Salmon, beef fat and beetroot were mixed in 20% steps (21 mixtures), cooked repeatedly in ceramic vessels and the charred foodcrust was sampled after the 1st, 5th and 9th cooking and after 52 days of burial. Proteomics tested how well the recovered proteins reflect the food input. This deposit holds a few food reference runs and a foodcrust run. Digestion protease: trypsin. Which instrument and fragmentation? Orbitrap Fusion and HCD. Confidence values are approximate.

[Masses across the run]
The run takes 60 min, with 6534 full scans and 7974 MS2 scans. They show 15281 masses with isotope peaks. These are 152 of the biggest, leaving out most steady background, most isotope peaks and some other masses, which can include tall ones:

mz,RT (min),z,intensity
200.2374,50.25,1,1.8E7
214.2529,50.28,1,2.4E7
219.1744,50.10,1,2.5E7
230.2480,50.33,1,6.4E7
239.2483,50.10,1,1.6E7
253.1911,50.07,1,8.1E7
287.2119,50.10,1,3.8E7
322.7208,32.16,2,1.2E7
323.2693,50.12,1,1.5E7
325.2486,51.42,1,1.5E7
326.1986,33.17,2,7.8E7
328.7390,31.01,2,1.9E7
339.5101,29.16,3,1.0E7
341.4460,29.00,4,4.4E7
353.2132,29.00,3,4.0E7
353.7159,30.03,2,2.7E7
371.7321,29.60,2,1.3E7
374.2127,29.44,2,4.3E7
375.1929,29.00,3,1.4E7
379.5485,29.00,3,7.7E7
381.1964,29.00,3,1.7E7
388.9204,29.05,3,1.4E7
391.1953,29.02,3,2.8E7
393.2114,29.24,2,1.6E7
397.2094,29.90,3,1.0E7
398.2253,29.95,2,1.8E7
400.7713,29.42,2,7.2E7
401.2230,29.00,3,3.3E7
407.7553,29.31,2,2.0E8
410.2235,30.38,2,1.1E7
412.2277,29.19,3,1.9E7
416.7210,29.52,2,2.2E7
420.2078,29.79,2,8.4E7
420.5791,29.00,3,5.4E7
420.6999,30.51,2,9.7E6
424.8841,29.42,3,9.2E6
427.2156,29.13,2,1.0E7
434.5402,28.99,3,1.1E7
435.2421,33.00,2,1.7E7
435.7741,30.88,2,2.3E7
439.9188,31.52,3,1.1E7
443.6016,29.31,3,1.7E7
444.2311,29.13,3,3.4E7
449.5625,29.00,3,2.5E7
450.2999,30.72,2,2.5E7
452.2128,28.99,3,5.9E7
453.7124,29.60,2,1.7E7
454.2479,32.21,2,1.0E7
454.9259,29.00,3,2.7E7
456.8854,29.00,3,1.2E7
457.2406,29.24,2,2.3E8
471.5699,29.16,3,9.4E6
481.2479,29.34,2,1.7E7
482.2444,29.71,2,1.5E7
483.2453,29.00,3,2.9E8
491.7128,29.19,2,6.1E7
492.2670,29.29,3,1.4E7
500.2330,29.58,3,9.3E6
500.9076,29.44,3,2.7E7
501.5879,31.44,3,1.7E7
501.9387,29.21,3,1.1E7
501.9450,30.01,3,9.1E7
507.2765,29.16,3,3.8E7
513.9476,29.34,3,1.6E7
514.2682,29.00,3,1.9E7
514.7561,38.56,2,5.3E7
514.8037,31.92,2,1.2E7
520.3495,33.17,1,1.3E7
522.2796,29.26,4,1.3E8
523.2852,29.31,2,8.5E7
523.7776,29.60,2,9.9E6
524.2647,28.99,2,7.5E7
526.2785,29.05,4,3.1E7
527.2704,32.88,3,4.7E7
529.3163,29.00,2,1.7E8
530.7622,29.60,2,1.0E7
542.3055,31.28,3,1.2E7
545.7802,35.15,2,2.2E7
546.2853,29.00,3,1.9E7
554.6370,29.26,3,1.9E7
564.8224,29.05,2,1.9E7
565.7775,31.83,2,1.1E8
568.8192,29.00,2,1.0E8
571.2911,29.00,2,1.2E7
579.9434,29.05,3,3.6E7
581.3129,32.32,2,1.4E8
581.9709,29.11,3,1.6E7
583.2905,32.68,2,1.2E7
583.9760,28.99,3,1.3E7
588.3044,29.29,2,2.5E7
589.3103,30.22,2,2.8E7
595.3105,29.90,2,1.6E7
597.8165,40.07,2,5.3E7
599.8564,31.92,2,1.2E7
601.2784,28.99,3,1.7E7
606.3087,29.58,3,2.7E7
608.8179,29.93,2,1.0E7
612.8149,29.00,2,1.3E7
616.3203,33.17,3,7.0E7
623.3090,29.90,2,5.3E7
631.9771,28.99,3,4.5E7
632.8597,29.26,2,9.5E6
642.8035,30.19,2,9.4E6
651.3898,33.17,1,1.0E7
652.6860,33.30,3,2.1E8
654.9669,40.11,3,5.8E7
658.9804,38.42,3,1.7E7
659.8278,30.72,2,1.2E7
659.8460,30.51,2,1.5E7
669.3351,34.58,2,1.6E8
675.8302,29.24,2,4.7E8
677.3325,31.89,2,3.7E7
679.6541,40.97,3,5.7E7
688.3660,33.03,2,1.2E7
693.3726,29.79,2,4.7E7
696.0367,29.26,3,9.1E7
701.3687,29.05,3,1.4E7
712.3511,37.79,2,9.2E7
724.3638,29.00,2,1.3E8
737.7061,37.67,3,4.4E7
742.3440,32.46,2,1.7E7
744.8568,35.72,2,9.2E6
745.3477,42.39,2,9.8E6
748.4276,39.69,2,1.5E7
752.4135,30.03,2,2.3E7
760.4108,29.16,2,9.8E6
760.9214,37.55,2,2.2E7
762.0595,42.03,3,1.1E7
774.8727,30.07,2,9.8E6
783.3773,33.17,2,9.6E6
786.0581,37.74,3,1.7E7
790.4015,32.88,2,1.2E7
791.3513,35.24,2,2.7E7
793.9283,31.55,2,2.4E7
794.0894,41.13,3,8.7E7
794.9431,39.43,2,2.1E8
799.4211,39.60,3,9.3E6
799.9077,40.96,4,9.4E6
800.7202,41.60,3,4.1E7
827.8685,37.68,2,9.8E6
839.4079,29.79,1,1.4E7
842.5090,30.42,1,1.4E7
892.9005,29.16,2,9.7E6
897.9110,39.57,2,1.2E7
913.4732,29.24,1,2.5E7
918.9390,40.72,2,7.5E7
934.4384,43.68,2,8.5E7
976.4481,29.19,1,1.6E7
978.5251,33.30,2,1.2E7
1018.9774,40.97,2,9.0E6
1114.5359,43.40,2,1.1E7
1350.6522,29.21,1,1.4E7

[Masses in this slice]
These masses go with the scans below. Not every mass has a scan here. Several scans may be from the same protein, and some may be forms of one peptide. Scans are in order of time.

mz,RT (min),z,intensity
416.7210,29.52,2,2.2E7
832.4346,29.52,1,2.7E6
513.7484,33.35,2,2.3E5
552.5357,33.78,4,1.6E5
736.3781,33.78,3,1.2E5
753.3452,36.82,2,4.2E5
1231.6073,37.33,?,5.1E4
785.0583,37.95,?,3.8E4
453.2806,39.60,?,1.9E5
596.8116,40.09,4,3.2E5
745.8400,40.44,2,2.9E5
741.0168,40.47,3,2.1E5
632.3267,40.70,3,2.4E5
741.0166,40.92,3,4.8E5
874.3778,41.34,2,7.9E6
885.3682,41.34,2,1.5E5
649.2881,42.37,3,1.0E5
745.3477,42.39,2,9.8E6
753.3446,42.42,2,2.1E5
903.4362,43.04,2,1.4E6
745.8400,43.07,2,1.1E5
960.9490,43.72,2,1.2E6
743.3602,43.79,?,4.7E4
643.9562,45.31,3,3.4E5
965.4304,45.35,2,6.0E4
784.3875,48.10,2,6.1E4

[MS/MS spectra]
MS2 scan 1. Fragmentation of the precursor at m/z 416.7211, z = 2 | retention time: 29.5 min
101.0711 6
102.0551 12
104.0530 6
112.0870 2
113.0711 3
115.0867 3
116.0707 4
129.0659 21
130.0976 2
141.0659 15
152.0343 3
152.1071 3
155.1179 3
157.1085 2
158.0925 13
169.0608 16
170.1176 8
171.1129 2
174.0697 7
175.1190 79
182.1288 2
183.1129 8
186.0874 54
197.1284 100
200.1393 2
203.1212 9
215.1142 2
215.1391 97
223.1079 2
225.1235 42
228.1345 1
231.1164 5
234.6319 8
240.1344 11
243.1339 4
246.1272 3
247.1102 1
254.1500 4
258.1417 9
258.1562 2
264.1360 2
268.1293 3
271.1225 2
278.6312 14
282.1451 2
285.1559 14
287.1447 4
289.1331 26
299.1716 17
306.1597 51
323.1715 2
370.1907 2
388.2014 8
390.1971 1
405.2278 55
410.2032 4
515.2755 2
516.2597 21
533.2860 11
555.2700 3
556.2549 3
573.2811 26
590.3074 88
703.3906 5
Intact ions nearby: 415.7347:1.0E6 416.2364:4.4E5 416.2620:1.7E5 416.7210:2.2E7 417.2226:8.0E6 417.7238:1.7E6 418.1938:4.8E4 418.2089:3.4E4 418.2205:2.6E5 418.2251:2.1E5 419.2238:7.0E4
Labelled peaks: [(175.1190, "y1 +R"), (306.1597, "y2 +M"), (405.2278, "y3 +V"), (533.2860, "y4 +Q"), (590.3074, "y5 +G"), (703.3906, "y6 +L"), (243.1339, "b2 +EL"), (157.1085, "y1-H2O"), (158.0925, "y1-NH3"), (289.1331, "y2-NH3"), (388.2014, "y3-NH3"), (515.2755, "y4-H2O"), (516.2597, "y4-NH3"), (573.2811, "y5-NH3"), (287.1447, "y5-NH3^2"), (225.1235, "b2-H2O"), (282.1451, "b3-H2O"), (410.2032, "b4-H2O"), (102.0551, "a1"), (215.1391, "a2"), (171.1129, "internal-LG"), (186.0874, "internal-GQ"), (200.1393, "internal-QV-CO"), (203.1212, "internal-VM-CO"), (228.1345, "internal-QV"), (231.1164, "internal-VM"), (285.1559, "internal-GQV"), (299.1716, "internal-LGQ"), (101.0711, "immonium Q"), (104.0530, "immonium M"), (112.0870, "immonium R-NH3")]
First choice: ELGQVMR
Reliability: 0.99
Next best: none
Source protein: Troponin C, skeletal muscle (TNNC2, B9EP57, Salmo salar)

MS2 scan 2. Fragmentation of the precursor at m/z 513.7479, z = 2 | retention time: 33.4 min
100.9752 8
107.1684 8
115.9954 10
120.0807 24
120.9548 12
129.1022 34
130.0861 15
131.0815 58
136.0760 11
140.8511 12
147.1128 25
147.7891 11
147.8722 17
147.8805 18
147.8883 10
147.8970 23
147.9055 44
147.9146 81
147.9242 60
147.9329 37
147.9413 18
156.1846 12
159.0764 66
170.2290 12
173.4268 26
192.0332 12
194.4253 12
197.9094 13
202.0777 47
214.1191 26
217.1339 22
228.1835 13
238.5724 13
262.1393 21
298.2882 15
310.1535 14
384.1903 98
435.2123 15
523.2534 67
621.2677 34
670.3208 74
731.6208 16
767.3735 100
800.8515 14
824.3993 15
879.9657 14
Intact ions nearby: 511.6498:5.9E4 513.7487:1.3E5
Labelled peaks: [(147.1128, "y1 +K"), (262.1393, "y2 +D"), (523.2534, "y5 +GGF"), (670.3208, "y6 +F"), (767.3735, "y7 +P"), (384.1903, "y7^2"), (159.0764, "b2 +SA"), (129.1022, "y1-H2O"), (130.0861, "y1-NH3"), (131.0815, "a2"), (621.2677, "internal-PFGGFD"), (120.0807, "immonium F")]
First choice: SATPFGGFDK
Reliability: 0.99
Next best: none
Source protein: Myozenin 1-like (LOC100194528, B5DFZ6, Salmo salar)

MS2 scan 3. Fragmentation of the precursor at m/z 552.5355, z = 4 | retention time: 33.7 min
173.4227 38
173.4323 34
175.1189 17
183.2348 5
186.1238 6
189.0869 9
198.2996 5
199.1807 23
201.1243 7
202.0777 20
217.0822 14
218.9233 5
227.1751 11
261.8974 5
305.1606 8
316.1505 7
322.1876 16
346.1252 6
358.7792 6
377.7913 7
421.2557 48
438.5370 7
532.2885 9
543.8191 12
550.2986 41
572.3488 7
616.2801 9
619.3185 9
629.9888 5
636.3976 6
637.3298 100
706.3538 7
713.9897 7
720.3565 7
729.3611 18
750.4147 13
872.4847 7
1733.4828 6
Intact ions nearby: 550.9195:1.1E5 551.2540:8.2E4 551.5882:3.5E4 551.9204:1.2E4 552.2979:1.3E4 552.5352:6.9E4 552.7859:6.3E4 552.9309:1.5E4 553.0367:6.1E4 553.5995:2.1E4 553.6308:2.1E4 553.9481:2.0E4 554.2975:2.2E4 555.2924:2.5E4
Labelled peaks: [(175.1189, "y1 +R"), (322.1876, "y2 +F"), (421.2557, "y3 +V"), (550.2986, "y4 +E"), (637.3298, "y5 +S"), (750.4147, "y6 +L"), (227.1751, "b2 +LL"), (729.3611, "b13^2"), (305.1606, "y2-NH3"), (532.2885, "y4-H2O"), (619.3185, "y5-H2O"), (720.3565, "b13-H2O^2"), (199.1807, "a2"), (186.1238, "internal-GK"), (189.0869, "internal-SE-CO"), (201.1243, "internal-LS"), (217.0822, "internal-SE"), (316.1505, "internal-SEV"), (346.1252, "internal-SEE")]
First choice: LLKEDQAGKSEEELSEVFR
Reliability: 0.90
Next best: none
Source protein: a variant or close relative of Troponin C, skeletal muscle (TNNC2, B9EP57, Salmo salar)

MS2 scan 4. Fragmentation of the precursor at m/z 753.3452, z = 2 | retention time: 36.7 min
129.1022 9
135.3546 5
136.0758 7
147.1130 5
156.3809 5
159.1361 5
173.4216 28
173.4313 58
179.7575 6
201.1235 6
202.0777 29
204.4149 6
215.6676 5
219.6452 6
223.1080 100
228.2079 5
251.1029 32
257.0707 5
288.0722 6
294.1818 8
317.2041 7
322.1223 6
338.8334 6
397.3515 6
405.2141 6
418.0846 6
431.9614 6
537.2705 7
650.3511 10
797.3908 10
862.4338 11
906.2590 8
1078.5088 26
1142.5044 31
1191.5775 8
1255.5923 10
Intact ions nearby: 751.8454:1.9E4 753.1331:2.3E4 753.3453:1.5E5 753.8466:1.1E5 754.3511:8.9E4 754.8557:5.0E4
Labelled peaks: [(147.1130, "y1 +K"), (294.1818, "y2 +F"), (537.2705, "y4 +NE"), (650.3511, "y5 +L"), (797.3908, "y6 +M[+15.9949]"), (1142.5044, "y9 +SEE"), (1255.5923, "y10 +L"), (251.1029, "b2 +SY"), (129.1022, "y1-H2O"), (405.2141, "y3-H2O"), (862.4338, "y7-CH4SO"), (1078.5088, "y9-CH4SO"), (223.1080, "a2"), (201.1235, "internal-LS"), (136.0758, "immonium Y")]
First choice: SYLSEEM[+15.9949]LNEFK
Reliability: 0.99
Next best: none
Source protein: Troponin C, skeletal muscle (TNNC2, B9EP57, Salmo salar)

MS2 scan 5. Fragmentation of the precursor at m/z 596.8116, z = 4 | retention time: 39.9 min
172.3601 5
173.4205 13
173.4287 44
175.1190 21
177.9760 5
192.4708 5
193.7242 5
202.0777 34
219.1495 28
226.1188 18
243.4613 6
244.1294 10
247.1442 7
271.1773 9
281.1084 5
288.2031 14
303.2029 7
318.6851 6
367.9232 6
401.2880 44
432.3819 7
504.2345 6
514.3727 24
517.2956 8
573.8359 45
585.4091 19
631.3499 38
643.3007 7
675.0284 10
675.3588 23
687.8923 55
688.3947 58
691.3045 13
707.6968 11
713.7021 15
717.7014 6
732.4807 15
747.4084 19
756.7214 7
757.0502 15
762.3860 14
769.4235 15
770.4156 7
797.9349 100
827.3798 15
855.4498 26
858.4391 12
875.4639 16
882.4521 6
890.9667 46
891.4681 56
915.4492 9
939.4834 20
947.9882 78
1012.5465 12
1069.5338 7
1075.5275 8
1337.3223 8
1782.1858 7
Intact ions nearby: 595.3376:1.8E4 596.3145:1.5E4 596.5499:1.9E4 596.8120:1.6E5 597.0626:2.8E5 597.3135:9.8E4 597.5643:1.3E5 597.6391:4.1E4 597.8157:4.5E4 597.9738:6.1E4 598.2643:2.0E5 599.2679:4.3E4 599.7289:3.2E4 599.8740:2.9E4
Labelled peaks: [(175.1190, "y1 +R"), (288.2031, "y2 +I"), (401.2880, "y3 +I"), (514.3727, "y4 +I"), (585.4091, "y5 +A"), (732.4807, "y6 +F"), (573.8359, "y9^2 +REE"), (631.3499, "y10^2 +D"), (687.8923, "y11^2 +I"), (769.4235, "y12^2 +Y"), (797.9349, "y13^2 +G"), (855.4498, "y14^2 +D"), (890.9667, "y15^2 +A"), (947.9882, "y16^2 +N"), (675.0284, "y17^3 +K"), (762.3860, "y19^3 +FD"), (247.1442, "b2 +VF"), (271.1773, "y2-NH3"), (882.4521, "y15-NH3^2"), (939.4834, "y16-NH3^2"), (219.1495, "a2"), (244.1294, "internal-DK"), (675.3588, "y17^3 M+1"), (688.3947, "y11^2 M+1"), (891.4681, "y15^2 M+1")]
First choice: VFDKNADGYIDREEFAIIIR
Reliability: 0.99
Next best: none
Source protein: Troponin C, skeletal muscle (TNNC2, B9EP57, Salmo salar)

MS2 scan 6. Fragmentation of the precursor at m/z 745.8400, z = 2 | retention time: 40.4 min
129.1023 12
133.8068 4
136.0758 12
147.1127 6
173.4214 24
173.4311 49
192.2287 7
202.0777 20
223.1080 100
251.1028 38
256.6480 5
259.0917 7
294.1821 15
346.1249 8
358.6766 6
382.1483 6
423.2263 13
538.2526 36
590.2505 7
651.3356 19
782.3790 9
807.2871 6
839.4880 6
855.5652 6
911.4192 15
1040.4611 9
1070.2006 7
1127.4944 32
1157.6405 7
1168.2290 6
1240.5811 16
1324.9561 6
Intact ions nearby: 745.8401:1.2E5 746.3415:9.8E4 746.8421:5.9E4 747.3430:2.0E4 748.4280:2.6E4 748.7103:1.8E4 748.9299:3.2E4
Compared with scan 4, the neutral mass is about 15.01 Da lighter. Shared peaks include scan 4's b2, y1 and y2. Shifted by that mass: scan 4's y6 to 782.3790, y9 to 1127.4944, y10 to 1240.5811.
Labelled peaks: [(147.1127, "y1 +K"), (294.1821, "y2 +F"), (423.2263, "y3 +E"), (538.2526, "y4 +N[+0.9840]"), (651.3356, "y5 +L"), (782.3790, "y6 +M"), (911.4192, "y7 +E"), (1040.4611, "y8 +E"), (1127.4944, "y9 +S"), (1240.5811, "y10 +L"), (251.1028, "b2 +SY"), (129.1023, "y1-H2O"), (223.1080, "a2"), (259.0917, "internal-EE"), (346.1249, "internal-SEE"), (136.0758, "immonium Y")]
First choice: SYLSEEMLN[+0.9840]EFK
Reliability: 0.99
Next best: none
Source protein: Troponin C, skeletal muscle (TNNC2, B9EP57, Salmo salar)

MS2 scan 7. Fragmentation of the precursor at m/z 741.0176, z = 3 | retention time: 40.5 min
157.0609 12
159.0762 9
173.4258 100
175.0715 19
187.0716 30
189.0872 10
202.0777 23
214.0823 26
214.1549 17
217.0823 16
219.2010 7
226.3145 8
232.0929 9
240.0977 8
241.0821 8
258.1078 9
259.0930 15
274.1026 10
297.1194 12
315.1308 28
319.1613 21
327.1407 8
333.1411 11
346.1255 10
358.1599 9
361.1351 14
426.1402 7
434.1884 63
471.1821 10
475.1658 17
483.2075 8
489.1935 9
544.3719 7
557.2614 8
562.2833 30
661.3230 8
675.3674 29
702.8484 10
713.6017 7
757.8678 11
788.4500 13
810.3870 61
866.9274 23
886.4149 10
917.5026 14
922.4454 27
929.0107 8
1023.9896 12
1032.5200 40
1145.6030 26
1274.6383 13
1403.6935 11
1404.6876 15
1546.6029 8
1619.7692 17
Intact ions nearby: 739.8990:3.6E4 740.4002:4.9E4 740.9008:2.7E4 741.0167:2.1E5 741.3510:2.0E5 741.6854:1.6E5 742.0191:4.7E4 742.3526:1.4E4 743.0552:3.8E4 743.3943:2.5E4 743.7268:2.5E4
Labelled peaks: [(319.1613, "y3 +GDK"), (434.1884, "y4 +D"), (562.2833, "y5 +K"), (675.3674, "y6 +L"), (788.4500, "y7 +L"), (917.5026, "y8 +E"), (1032.5200, "y9 +D"), (1145.6030, "y10 +I"), (1274.6383, "y11 +E"), (1403.6935, "y12 +E"), (1619.7692, "y14 +SE"), (810.3870, "y14^2"), (866.9274, "y15^2 +I"), (1023.9896, "y18^2 +GEQ"), (175.0715, "b2 +SS"), (232.0929, "b3 +G"), (361.1351, "b4 +E"), (489.1935, "b5 +Q"), (757.8678, "y13-H2O^2"), (922.4454, "y16-NH3^2"), (157.0609, "b2-H2O"), (214.0823, "b3-H2O"), (471.1821, "b5-H2O"), (333.1411, "a4"), (159.0762, "internal-GE-CO"), (187.0716, "internal-GE"), (189.0872, "internal-SE-CO"), (217.0823, "internal-SE"), (240.0977, "internal-EQ-H2O"), (241.0821, "internal-EE-H2O"), (258.1078, "internal-EQ"), (259.0930, "internal-EE"), (274.1026, "internal-SGE"), (297.1194, "internal-GEQ-H2O"), (315.1308, "internal-GEQ"), (346.1255, "internal-SEE"), (358.1599, "internal-EID"), (475.1658, "internal-SEEE"), (1404.6876, "y12 M+1")]
First choice: SSGEQISEEEIDELLKDGDK
Reliability: 0.99
Next best: none
Source protein: Troponin C, skeletal muscle (TNNC2, B9EP57, Salmo salar)

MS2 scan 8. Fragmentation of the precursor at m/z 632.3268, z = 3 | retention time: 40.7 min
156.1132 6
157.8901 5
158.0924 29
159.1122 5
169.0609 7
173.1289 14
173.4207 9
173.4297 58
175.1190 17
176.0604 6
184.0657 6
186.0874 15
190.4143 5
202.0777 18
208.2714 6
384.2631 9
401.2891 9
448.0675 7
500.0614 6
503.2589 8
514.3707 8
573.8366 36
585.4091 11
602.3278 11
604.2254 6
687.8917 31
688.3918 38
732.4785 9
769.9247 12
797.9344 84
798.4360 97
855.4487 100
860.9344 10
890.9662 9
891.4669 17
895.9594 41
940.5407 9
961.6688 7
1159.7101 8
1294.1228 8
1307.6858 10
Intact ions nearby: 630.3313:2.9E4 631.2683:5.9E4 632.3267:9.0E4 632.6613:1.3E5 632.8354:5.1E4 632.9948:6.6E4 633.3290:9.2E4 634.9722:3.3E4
Compared with scan 5, the neutral mass is about 489.26 Da lighter. Shared peaks include that scan's y4, y5, y6, y9^2, y11^2, y13^2, y14^2 and y15^2.
Labelled peaks: [(175.1190, "y1 +R"), (401.2891, "y3 +II"), (514.3707, "y4 +I"), (585.4091, "y5 +A"), (732.4785, "y6 +F"), (573.8366, "y9^2 +REE"), (687.8917, "y11^2 +ID"), (797.9344, "y13^2 +GY"), (855.4487, "y14^2 +D"), (890.9662, "y15^2 +A"), (186.0874, "b2 +NA"), (860.9344, "b15^2"), (384.2631, "y3-NH3"), (169.0609, "b2-NH3"), (158.0924, "a2"), (688.3918, "y11^2 M+1"), (798.4360, "y13^2 M+1"), (891.4669, "y15^2 M+1")]
First choice: NADGYIDREEFAIIIR
Reliability: 0.99
Next best: none
Source protein: Troponin C, skeletal muscle (TNNC2, B9EP57, Salmo salar)

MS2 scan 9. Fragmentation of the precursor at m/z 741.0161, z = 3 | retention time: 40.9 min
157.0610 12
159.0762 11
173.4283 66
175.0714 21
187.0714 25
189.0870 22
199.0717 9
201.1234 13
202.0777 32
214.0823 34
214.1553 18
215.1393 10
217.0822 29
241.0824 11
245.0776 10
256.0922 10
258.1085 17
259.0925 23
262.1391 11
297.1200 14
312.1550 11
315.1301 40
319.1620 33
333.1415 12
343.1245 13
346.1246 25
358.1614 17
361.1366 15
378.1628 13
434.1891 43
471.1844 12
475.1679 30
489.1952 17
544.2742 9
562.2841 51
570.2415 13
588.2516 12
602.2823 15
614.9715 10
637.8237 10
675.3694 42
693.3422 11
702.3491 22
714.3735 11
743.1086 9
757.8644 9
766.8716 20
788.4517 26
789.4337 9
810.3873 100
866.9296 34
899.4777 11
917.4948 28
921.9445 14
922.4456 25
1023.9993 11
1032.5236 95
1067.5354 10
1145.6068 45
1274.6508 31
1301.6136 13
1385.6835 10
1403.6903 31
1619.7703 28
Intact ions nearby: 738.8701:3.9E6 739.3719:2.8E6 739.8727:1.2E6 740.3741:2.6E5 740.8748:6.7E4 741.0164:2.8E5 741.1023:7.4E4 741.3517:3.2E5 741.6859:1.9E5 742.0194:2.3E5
The same precursor as scan 7 and at about the same time. Shared peaks include that scan's y9, y10, y11, y12, y14, y14^2, y15^2 and y18^2.
Labelled peaks: [(262.1391, "y2 +DK"), (319.1620, "y3 +G"), (434.1891, "y4 +D"), (562.2841, "y5 +K"), (675.3694, "y6 +L"), (788.4517, "y7 +L"), (917.4948, "y8 +E"), (1032.5236, "y9 +D"), (1145.6068, "y10 +I"), (1274.6508, "y11 +E"), (637.8237, "y11^2"), (1403.6903, "y12 +E"), (702.3491, "y12^2"), (766.8716, "y13^2 +E"), (1619.7703, "y14 +S"), (810.3873, "y14^2"), (866.9296, "y15^2 +I"), (1023.9993, "y18^2 +GEQ"), (175.0714, "b2 +SS"), (361.1366, "b4 +GE"), (489.1952, "b5 +Q"), (602.2823, "b6 +I"), (544.2742, "y5-H2O"), (899.4777, "y8-H2O"), (1385.6835, "y12-H2O"), (693.3422, "y12-H2O^2"), (757.8644, "y13-H2O^2"), (922.4456, "y16-NH3^2"), (157.0610, "b2-H2O"), (214.0823, "b3-H2O"), (343.1245, "b4-H2O"), (471.1844, "b5-H2O"), (333.1415, "a4"), (159.0762, "internal-GE-CO"), (187.0714, "internal-GE"), (189.0870, "internal-SE-CO"), (199.0717, "internal-SE-H2O"), (201.1234, "internal-IS"), (217.0822, "internal-SE"), (241.0824, "internal-EE-H2O"), (245.0776, "internal-DE"), (258.1085, "internal-EQ"), (259.0925, "internal-EE"), (297.1200, "internal-GEQ-H2O"), (315.1301, "internal-GEQ"), (346.1246, "internal-SEE"), (358.1614, "internal-EID"), (475.1679, "internal-SEEE")]
First choice: SSGEQISEEEIDELLKDGDK
Reliability: 0.99
Next best: none
Source protein: Troponin C, skeletal muscle (TNNC2, B9EP57, Salmo salar)

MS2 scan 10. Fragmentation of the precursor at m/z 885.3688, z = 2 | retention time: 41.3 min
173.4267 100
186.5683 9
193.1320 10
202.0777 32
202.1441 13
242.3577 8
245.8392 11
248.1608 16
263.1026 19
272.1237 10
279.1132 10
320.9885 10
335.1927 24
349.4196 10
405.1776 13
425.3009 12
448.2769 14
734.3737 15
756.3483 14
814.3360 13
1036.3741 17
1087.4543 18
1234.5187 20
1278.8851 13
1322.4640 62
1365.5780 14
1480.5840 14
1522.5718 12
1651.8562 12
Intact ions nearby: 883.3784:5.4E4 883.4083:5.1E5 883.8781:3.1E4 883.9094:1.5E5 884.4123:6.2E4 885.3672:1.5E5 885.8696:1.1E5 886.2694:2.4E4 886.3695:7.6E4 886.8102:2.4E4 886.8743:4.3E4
Labelled peaks: [(248.1608, "y2 +TK"), (335.1927, "y3 +S"), (448.2769, "y4 +I"), (734.3737, "y8"), (1087.4543, "y11 +D[+21.9819]TD"), (1234.5187, "y12 +F"), (1365.5780, "y13 +M"), (1480.5840, "y14 +D"), (814.3360, "y15^2 +F"), (405.1776, "b4"), (1036.3741, "b9"), (1322.4640, "b13"), (1522.5718, "b15 +IS"), (263.1026, "internal-FD")]
First choice: AAFDMFDTDGGGDISTK with a sodium ion in place of a proton (+21.982 Da); the site is not settled
Reliability: 0.90
Next best: none
Source protein: Troponin C, skeletal muscle (TNNC2, B9EP57, Salmo salar)

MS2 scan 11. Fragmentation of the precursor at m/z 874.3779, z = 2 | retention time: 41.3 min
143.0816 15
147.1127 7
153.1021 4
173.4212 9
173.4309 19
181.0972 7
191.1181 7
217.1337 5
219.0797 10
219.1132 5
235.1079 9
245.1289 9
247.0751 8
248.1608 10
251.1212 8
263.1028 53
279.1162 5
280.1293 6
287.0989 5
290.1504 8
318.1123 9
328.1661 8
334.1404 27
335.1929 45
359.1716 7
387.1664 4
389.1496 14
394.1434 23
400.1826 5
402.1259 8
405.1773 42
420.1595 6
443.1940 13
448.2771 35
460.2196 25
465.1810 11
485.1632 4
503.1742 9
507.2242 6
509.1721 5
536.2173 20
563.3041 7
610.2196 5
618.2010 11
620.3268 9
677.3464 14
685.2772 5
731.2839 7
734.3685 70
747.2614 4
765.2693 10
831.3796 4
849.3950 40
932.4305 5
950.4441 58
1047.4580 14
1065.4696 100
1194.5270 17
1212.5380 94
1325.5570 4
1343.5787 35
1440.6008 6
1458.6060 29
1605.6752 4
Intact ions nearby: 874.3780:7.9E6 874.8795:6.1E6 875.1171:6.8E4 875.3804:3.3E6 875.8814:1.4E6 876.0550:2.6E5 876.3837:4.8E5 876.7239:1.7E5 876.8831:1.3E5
Compared with scan 10, the neutral mass is about 21.98 Da lighter. The peaks in common include scan 10's b4, y2, y3, y4 and y8. Shifted by that mass: that scan's y11 to 1065.4696, y12 to 1212.5380, y13 to 1343.5787, y14 to 1458.6060.
Labelled peaks: [(147.1127, "y1 +K"), (248.1608, "y2 +T"), (335.1929, "y3 +S"), (448.2771, "y4 +I"), (563.3041, "y5 +D"), (620.3268, "y6 +G"), (677.3464, "y7 +G"), (734.3685, "y8 +G"), (849.3950, "y9 +D"), (950.4441, "y10 +T"), (1065.4696, "y11 +D"), (1212.5380, "y12 +F"), (1343.5787, "y13 +M"), (1458.6060, "y14 +D"), (1605.6752, "y15 +F"), (143.0816, "b2 +AA"), (290.1504, "b3 +F"), (405.1773, "b4 +D"), (536.2173, "b5 +M"), (359.1716, "y8-NH3^2"), (831.3796, "y9-H2O"), (932.4305, "y10-H2O"), (1047.4580, "y11-H2O"), (1194.5270, "y12-H2O"), (1325.5570, "y13-H2O"), (1440.6008, "y14-H2O"), (387.1664, "b4-H2O"), (191.1181, "internal-AF-CO"), (219.0797, "internal-DM-CO"), (219.1132, "internal-AF"), (235.1079, "internal-FD-CO"), (247.0751, "internal-DM"), (251.1212, "internal-MF-CO"), (263.1028, "internal-FD"), (279.1162, "internal-MF"), (287.0989, "internal-DGGG"), (334.1404, "internal-AFD"), (394.1434, "internal-FDM"), (465.1810, "internal-AFDM"), (509.1721, "internal-DMFD")]
First choice: AAFDMFDTDGGGDISTK
Reliability: 0.99
Next best: none
Source protein: Troponin C, skeletal muscle (TNNC2, B9EP57, Salmo salar)

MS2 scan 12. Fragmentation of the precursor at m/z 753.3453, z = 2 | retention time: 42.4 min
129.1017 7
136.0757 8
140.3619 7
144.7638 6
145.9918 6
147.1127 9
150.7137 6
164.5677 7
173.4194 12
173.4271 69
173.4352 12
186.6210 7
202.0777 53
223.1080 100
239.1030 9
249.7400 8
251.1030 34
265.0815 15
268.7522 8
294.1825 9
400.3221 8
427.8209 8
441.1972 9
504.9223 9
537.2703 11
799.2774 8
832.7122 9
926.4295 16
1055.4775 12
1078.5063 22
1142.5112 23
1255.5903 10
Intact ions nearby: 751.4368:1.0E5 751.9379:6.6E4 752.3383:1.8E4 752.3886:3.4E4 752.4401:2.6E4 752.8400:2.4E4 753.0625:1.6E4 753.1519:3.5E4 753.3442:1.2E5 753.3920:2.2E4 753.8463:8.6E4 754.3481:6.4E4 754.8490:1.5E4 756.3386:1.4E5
The same precursor as scan 4, but 6 min later. Recurring here: that scan's b2, y1, y2, y4, y9 and y10.
Labelled peaks: [(147.1127, "y1 +K"), (294.1825, "y2 +F"), (537.2703, "y4 +NE"), (926.4295, "y7 +EM[+15.9949]L"), (1055.4775, "y8 +E"), (1142.5112, "y9 +S"), (1255.5903, "y10 +L"), (251.1030, "b2 +SY"), (129.1017, "y1-H2O"), (1078.5063, "y9-CH4SO"), (223.1080, "a2"), (136.0757, "immonium Y")]
First choice: SYLSEEM[+15.9949]LNEFK
Reliability: 0.99
Next best: none
Source protein: Troponin C, skeletal muscle (TNNC2, B9EP57, Salmo salar)

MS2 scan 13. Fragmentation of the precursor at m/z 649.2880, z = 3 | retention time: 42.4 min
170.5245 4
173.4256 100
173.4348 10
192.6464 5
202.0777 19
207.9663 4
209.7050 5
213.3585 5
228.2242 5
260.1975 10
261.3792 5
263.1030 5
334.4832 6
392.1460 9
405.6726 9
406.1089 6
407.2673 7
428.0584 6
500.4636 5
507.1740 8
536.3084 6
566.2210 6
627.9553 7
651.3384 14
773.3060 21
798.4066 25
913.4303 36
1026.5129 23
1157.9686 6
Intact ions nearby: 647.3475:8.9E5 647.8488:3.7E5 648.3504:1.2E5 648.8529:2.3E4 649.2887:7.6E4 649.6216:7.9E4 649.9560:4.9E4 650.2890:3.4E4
Labelled peaks: [(260.1975, "y2 +LK"), (407.2673, "y3 +F"), (536.3084, "y4 +E"), (651.3384, "y5 +D"), (798.4066, "y6 +F"), (913.4303, "y7 +D"), (1026.5129, "y8 +L"), (773.3060, "b8"), (566.2210, "b11-NH3^2"), (627.9553, "p-CH4SO^3"), (392.1460, "internal-FDE"), (507.1740, "internal-DFDE")]
First choice: DGDKNADGM[+15.9949]LDFDEFLK
Reliability: 0.99
Next best: none
Source protein: Troponin C, skeletal muscle (TNNC2, B9EP57, Salmo salar)

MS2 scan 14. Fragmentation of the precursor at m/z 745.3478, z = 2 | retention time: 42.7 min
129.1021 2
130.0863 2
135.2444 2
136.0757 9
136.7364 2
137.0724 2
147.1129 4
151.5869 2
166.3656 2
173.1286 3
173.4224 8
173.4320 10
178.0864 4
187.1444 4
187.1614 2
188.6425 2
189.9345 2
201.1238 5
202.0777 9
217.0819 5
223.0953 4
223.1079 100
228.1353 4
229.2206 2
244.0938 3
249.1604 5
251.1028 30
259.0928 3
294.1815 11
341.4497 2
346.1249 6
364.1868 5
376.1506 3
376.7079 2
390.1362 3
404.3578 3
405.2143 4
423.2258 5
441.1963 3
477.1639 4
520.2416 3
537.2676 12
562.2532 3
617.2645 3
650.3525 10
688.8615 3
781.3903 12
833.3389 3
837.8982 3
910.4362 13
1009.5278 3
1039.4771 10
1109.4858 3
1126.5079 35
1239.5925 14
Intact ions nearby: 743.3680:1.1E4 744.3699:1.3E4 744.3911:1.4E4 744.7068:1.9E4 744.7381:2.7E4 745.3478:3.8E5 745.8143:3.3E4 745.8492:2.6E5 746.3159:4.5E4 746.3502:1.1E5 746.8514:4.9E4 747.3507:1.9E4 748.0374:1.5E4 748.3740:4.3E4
Relative to scan 6, this peptide measures about 0.98 Da lighter. Recurring here: that scan's b2, y1, y2 and y3. Moved by the same mass: that scan's y4 to 537.2676, y5 to 650.3525, y6 to 781.3903, y7 to 910.4362, y8 to 1039.4771.
Labelled peaks: [(147.1129, "y1 +K"), (294.1815, "y2 +F"), (423.2258, "y3 +E"), (537.2676, "y4 +N"), (650.3525, "y5 +L"), (781.3903, "y6 +M"), (910.4362, "y7 +E"), (1039.4771, "y8 +E"), (520.2416, "y8^2"), (1126.5079, "y9 +S"), (1239.5925, "y10 +L"), (251.1028, "b2 +SY"), (364.1868, "b3 +L"), (129.1021, "y1-H2O"), (130.0863, "y1-NH3"), (405.2143, "y3-H2O"), (1109.4858, "y9-NH3"), (562.2532, "b5-H2O"), (223.1079, "a2"), (173.1286, "internal-LS-CO"), (201.1238, "internal-LS"), (217.0819, "internal-SE"), (228.1353, "internal-LN"), (244.0938, "internal-NE"), (259.0928, "internal-EE"), (346.1249, "internal-SEE"), (390.1362, "internal-EEM"), (477.1639, "internal-SEEM"), (136.0757, "immonium Y")]
First choice: SYLSEEMLNEFK
Reliability: 0.99
Next best: none
Source protein: Troponin C, skeletal muscle (TNNC2, B9EP57, Salmo salar)

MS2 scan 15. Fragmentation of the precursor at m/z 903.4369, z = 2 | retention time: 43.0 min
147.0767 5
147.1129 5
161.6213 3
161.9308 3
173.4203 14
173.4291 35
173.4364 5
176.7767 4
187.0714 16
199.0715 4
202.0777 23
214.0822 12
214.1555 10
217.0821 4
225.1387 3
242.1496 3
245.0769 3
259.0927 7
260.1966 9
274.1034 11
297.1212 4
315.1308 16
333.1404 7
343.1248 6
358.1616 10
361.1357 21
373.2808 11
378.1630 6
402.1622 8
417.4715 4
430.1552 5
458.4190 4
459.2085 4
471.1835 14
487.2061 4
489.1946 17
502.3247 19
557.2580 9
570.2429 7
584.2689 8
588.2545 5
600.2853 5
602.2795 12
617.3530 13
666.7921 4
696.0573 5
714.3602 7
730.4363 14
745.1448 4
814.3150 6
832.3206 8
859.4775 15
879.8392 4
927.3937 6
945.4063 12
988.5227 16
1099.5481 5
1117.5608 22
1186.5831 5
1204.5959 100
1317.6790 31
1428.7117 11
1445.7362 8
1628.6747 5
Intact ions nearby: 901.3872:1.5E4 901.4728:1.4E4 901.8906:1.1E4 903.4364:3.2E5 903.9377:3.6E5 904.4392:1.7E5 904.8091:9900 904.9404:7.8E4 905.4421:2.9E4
Compared with scan 9, the neutral mass is about 415.17 Da lighter. Shared peaks include scan 9's b4, b5 and b6. Shifted by that mass: scan 9's y5 to 147.1129 (y1 here), y6 to 260.1966 (y2 here), y7 to 373.2808 (y3 here), y8 to 502.3247 (y4 here), y9 to 617.3530 (y5 here).
Labelled peaks: [(147.1129, "y1 +K"), (260.1966, "y2 +L"), (373.2808, "y3 +L"), (502.3247, "y4 +E"), (617.3530, "y5 +D"), (730.4363, "y6 +I"), (859.4775, "y7 +E"), (988.5227, "y8 +E"), (1117.5608, "y9 +E"), (1204.5959, "y10 +S"), (1317.6790, "y11 +I"), (1445.7362, "y12 +Q"), (361.1357, "b4"), (489.1946, "b5 +Q"), (602.2795, "b6 +I"), (1099.5481, "y9-H2O"), (1186.5831, "y10-H2O"), (1428.7117, "y12-NH3"), (714.3602, "y12-H2O^2"), (214.0822, "b3-H2O"), (343.1248, "b4-H2O"), (471.1835, "b5-H2O"), (584.2689, "b6-H2O"), (147.0767, "a2"), (333.1404, "a4"), (187.0714, "internal-GE"), (199.0715, "internal-SE-H2O"), (214.1555, "internal-QI-CO"), (217.0821, "internal-SE"), (242.1496, "internal-QI"), (245.0769, "internal-DE"), (259.0927, "internal-EE"), (274.1034, "internal-SGE"), (297.1212, "internal-GEQ-H2O"), (315.1308, "internal-GEQ"), (358.1616, "internal-EID"), (402.1622, "internal-SGEQ"), (459.2085, "internal-ISEE"), (487.2061, "internal-EEID")]
First choice: SSGEQISEEEIDELLK
Reliability: 0.99
Next best: none
Source protein: Troponin C, skeletal muscle (TNNC2, B9EP57, Salmo salar)

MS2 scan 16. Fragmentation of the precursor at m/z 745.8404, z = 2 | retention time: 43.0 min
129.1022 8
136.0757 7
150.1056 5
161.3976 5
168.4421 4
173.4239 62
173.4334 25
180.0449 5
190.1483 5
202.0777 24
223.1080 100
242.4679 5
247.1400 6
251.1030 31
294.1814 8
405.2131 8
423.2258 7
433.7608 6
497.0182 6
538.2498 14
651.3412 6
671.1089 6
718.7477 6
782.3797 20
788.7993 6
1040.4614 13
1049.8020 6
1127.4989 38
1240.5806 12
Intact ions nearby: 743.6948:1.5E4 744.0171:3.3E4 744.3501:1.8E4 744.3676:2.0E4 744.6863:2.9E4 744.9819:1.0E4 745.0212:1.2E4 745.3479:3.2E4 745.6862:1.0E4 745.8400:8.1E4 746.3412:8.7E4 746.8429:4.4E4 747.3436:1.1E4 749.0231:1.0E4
Same precursor as scan 6, but 3 min later. Shared peaks include scan 6's y2, y3, y4, y5, y6, y8, y9 and y10.
Labelled peaks: [(294.1814, "y2 +FK"), (423.2258, "y3 +E"), (538.2498, "y4 +N[+0.9840]"), (651.3412, "y5 +L"), (782.3797, "y6 +M"), (1040.4614, "y8 +EE"), (1127.4989, "y9 +S"), (1240.5806, "y10 +L"), (251.1030, "b2 +SY"), (129.1022, "y1-H2O"), (405.2131, "y3-H2O"), (223.1080, "a2"), (136.0757, "immonium Y")]
First choice: SYLSEEMLN[+0.9840]EFK
Reliability: 0.99
Next best: none
Source protein: Troponin C, skeletal muscle (TNNC2, B9EP57, Salmo salar)

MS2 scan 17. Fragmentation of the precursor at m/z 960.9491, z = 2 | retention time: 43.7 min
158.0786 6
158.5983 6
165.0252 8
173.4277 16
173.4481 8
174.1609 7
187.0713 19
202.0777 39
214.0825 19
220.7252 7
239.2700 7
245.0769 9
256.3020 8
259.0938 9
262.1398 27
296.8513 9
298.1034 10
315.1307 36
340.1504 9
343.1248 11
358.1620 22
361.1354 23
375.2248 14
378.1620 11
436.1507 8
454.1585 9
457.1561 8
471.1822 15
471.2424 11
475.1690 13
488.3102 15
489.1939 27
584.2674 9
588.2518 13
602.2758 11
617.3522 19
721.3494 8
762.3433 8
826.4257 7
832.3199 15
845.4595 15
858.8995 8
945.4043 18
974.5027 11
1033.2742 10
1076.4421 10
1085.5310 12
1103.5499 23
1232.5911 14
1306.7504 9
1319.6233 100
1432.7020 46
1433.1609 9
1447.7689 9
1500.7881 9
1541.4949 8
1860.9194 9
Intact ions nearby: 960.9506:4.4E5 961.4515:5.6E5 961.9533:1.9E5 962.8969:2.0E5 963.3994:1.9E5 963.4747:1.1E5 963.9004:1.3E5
Compared with scan 15, the neutral mass is about 115.02 Da heavier. The peaks in common include scan 15's b4, b5 and b6. Shifted by that mass: that scan's y1 to 262.1398 (y2 here), y2 to 375.2248 (y3 here), y3 to 488.3102 (y4 here), y4 to 617.3522 (y5 here), y6 to 845.4595 (y7 here).
Labelled peaks: [(262.1398, "y2 +KD"), (375.2248, "y3 +L"), (488.3102, "y4 +L"), (617.3522, "y5 +E"), (845.4595, "y7 +ID"), (974.5027, "y8 +E"), (1103.5499, "y9 +E"), (1232.5911, "y10 +E"), (1319.6233, "y11 +S"), (1432.7020, "y12 +I"), (361.1354, "b4"), (489.1939, "b5 +Q"), (602.2758, "b6 +I"), (1076.4421, "b10"), (1085.5310, "y9-H2O"), (214.0825, "b3-H2O"), (343.1248, "b4-H2O"), (471.1822, "b5-H2O"), (584.2674, "b6-H2O"), (187.0713, "internal-GE"), (245.0769, "internal-DE"), (259.0938, "internal-EE"), (315.1307, "internal-GEQ"), (340.1504, "internal-EID-H2O"), (358.1620, "internal-EID"), (471.2424, "internal-IDEL"), (475.1690, "internal-SEEE")]
First choice: SSGEQISEEEIDELLKD
Reliability: 0.99
Next best: none
Source protein: Troponin C, skeletal muscle (TNNC2, B9EP57, Salmo salar)

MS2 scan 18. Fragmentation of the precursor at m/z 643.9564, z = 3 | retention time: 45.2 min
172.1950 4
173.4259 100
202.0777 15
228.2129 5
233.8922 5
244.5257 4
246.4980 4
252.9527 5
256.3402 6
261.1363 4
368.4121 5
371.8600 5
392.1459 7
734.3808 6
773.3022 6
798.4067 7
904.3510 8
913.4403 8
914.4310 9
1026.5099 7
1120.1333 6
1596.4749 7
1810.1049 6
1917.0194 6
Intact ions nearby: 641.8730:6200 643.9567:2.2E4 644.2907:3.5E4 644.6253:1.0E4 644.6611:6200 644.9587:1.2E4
Compared with scan 13, the neutral mass is about 15.99 Da lighter. Recurring here: scan 13's b8, y6, y7 and y8.
Labelled peaks: [(798.4067, "y6"), (913.4403, "y7 +D"), (1026.5099, "y8 +L"), (773.3022, "b8"), (904.3510, "b9 +M")]
First choice: DGDKNADGMLDFDEFLK
Reliability: 0.90
Next best: none
Source protein: Troponin C, skeletal muscle (TNNC2, B9EP57, Salmo salar)

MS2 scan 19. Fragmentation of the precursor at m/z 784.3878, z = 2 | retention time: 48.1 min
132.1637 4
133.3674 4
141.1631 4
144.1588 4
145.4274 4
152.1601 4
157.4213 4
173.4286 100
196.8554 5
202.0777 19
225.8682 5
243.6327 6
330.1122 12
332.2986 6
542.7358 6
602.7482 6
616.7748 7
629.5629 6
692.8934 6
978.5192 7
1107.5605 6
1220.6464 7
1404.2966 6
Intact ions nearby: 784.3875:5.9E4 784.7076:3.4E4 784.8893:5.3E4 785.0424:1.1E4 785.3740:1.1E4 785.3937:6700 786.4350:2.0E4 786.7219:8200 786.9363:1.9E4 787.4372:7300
Labelled peaks: [(978.5192, "y8"), (1107.5605, "y9 +E"), (1220.6464, "y10 +L"), (330.1122, "b3-H2O")]
First choice: DTMLEELNLFTNK
Reliability: 0.90
Next best: none
Source protein: Myozenin 1-like (LOC100194528, B5DFZ6, Salmo salar)

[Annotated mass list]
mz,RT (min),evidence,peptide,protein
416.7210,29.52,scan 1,ELGQVMR,TNNC2
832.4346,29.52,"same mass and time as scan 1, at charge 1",ELGQVMR,TNNC2
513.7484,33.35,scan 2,SATPFGGFDK,Myozenin 1-like (B5DFZ6)
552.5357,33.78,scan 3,LLKEDQAGKSEEELSEVFR,a variant or close relative of TNNC2
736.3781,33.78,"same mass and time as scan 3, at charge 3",LLKEDQAGKSEEELSEVFR,a variant or close relative of TNNC2
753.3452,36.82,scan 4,SYLSEEM[+15.9949]LNEFK,TNNC2
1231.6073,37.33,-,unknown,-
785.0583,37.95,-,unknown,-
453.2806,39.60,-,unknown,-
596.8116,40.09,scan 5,VFDKNADGYIDREEFAIIIR,TNNC2
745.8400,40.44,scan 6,SYLSEEMLN[+0.9840]EFK,TNNC2
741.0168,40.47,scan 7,SSGEQISEEEIDELLKDGDK,TNNC2
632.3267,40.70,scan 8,NADGYIDREEFAIIIR,TNNC2
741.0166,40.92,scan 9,SSGEQISEEEIDELLKDGDK,TNNC2
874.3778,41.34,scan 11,AAFDMFDTDGGGDISTK,TNNC2
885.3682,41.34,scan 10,"AAFDMFDTDGGGDISTK plus a sodium ion in place of a proton (+21.982 Da), site not determined",TNNC2
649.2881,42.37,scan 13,DGDKNADGM[+15.9949]LDFDEFLK,TNNC2
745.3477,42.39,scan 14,SYLSEEMLNEFK,TNNC2
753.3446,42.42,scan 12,SYLSEEM[+15.9949]LNEFK,TNNC2
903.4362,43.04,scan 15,SSGEQISEEEIDELLK,TNNC2
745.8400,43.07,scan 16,SYLSEEMLN[+0.9840]EFK,TNNC2
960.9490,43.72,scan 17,SSGEQISEEEIDELLKD,TNNC2
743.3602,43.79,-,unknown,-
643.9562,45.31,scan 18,DGDKNADGMLDFDEFLK,TNNC2
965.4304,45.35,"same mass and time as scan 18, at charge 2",DGDKNADGMLDFDEFLK,TNNC2
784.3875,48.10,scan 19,DTMLEELNLFTNK,Myozenin 1-like (B5DFZ6)

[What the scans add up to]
- Scans 1, 3, 4, 5, 6, 7, 8, 9, 10, 11, 12, 13, 14, 15, 16, 17 and 18: 10 peptides of Troponin C, skeletal muscle (TNNC2, B9EP57, Salmo salar) or of its close relatives.
- Scans 2 and 19: 2 peptides of Myozenin 1-like (LOC100194528, B5DFZ6, Salmo salar). These scans cover residues 50-62 and 236-245 of its 313 residues.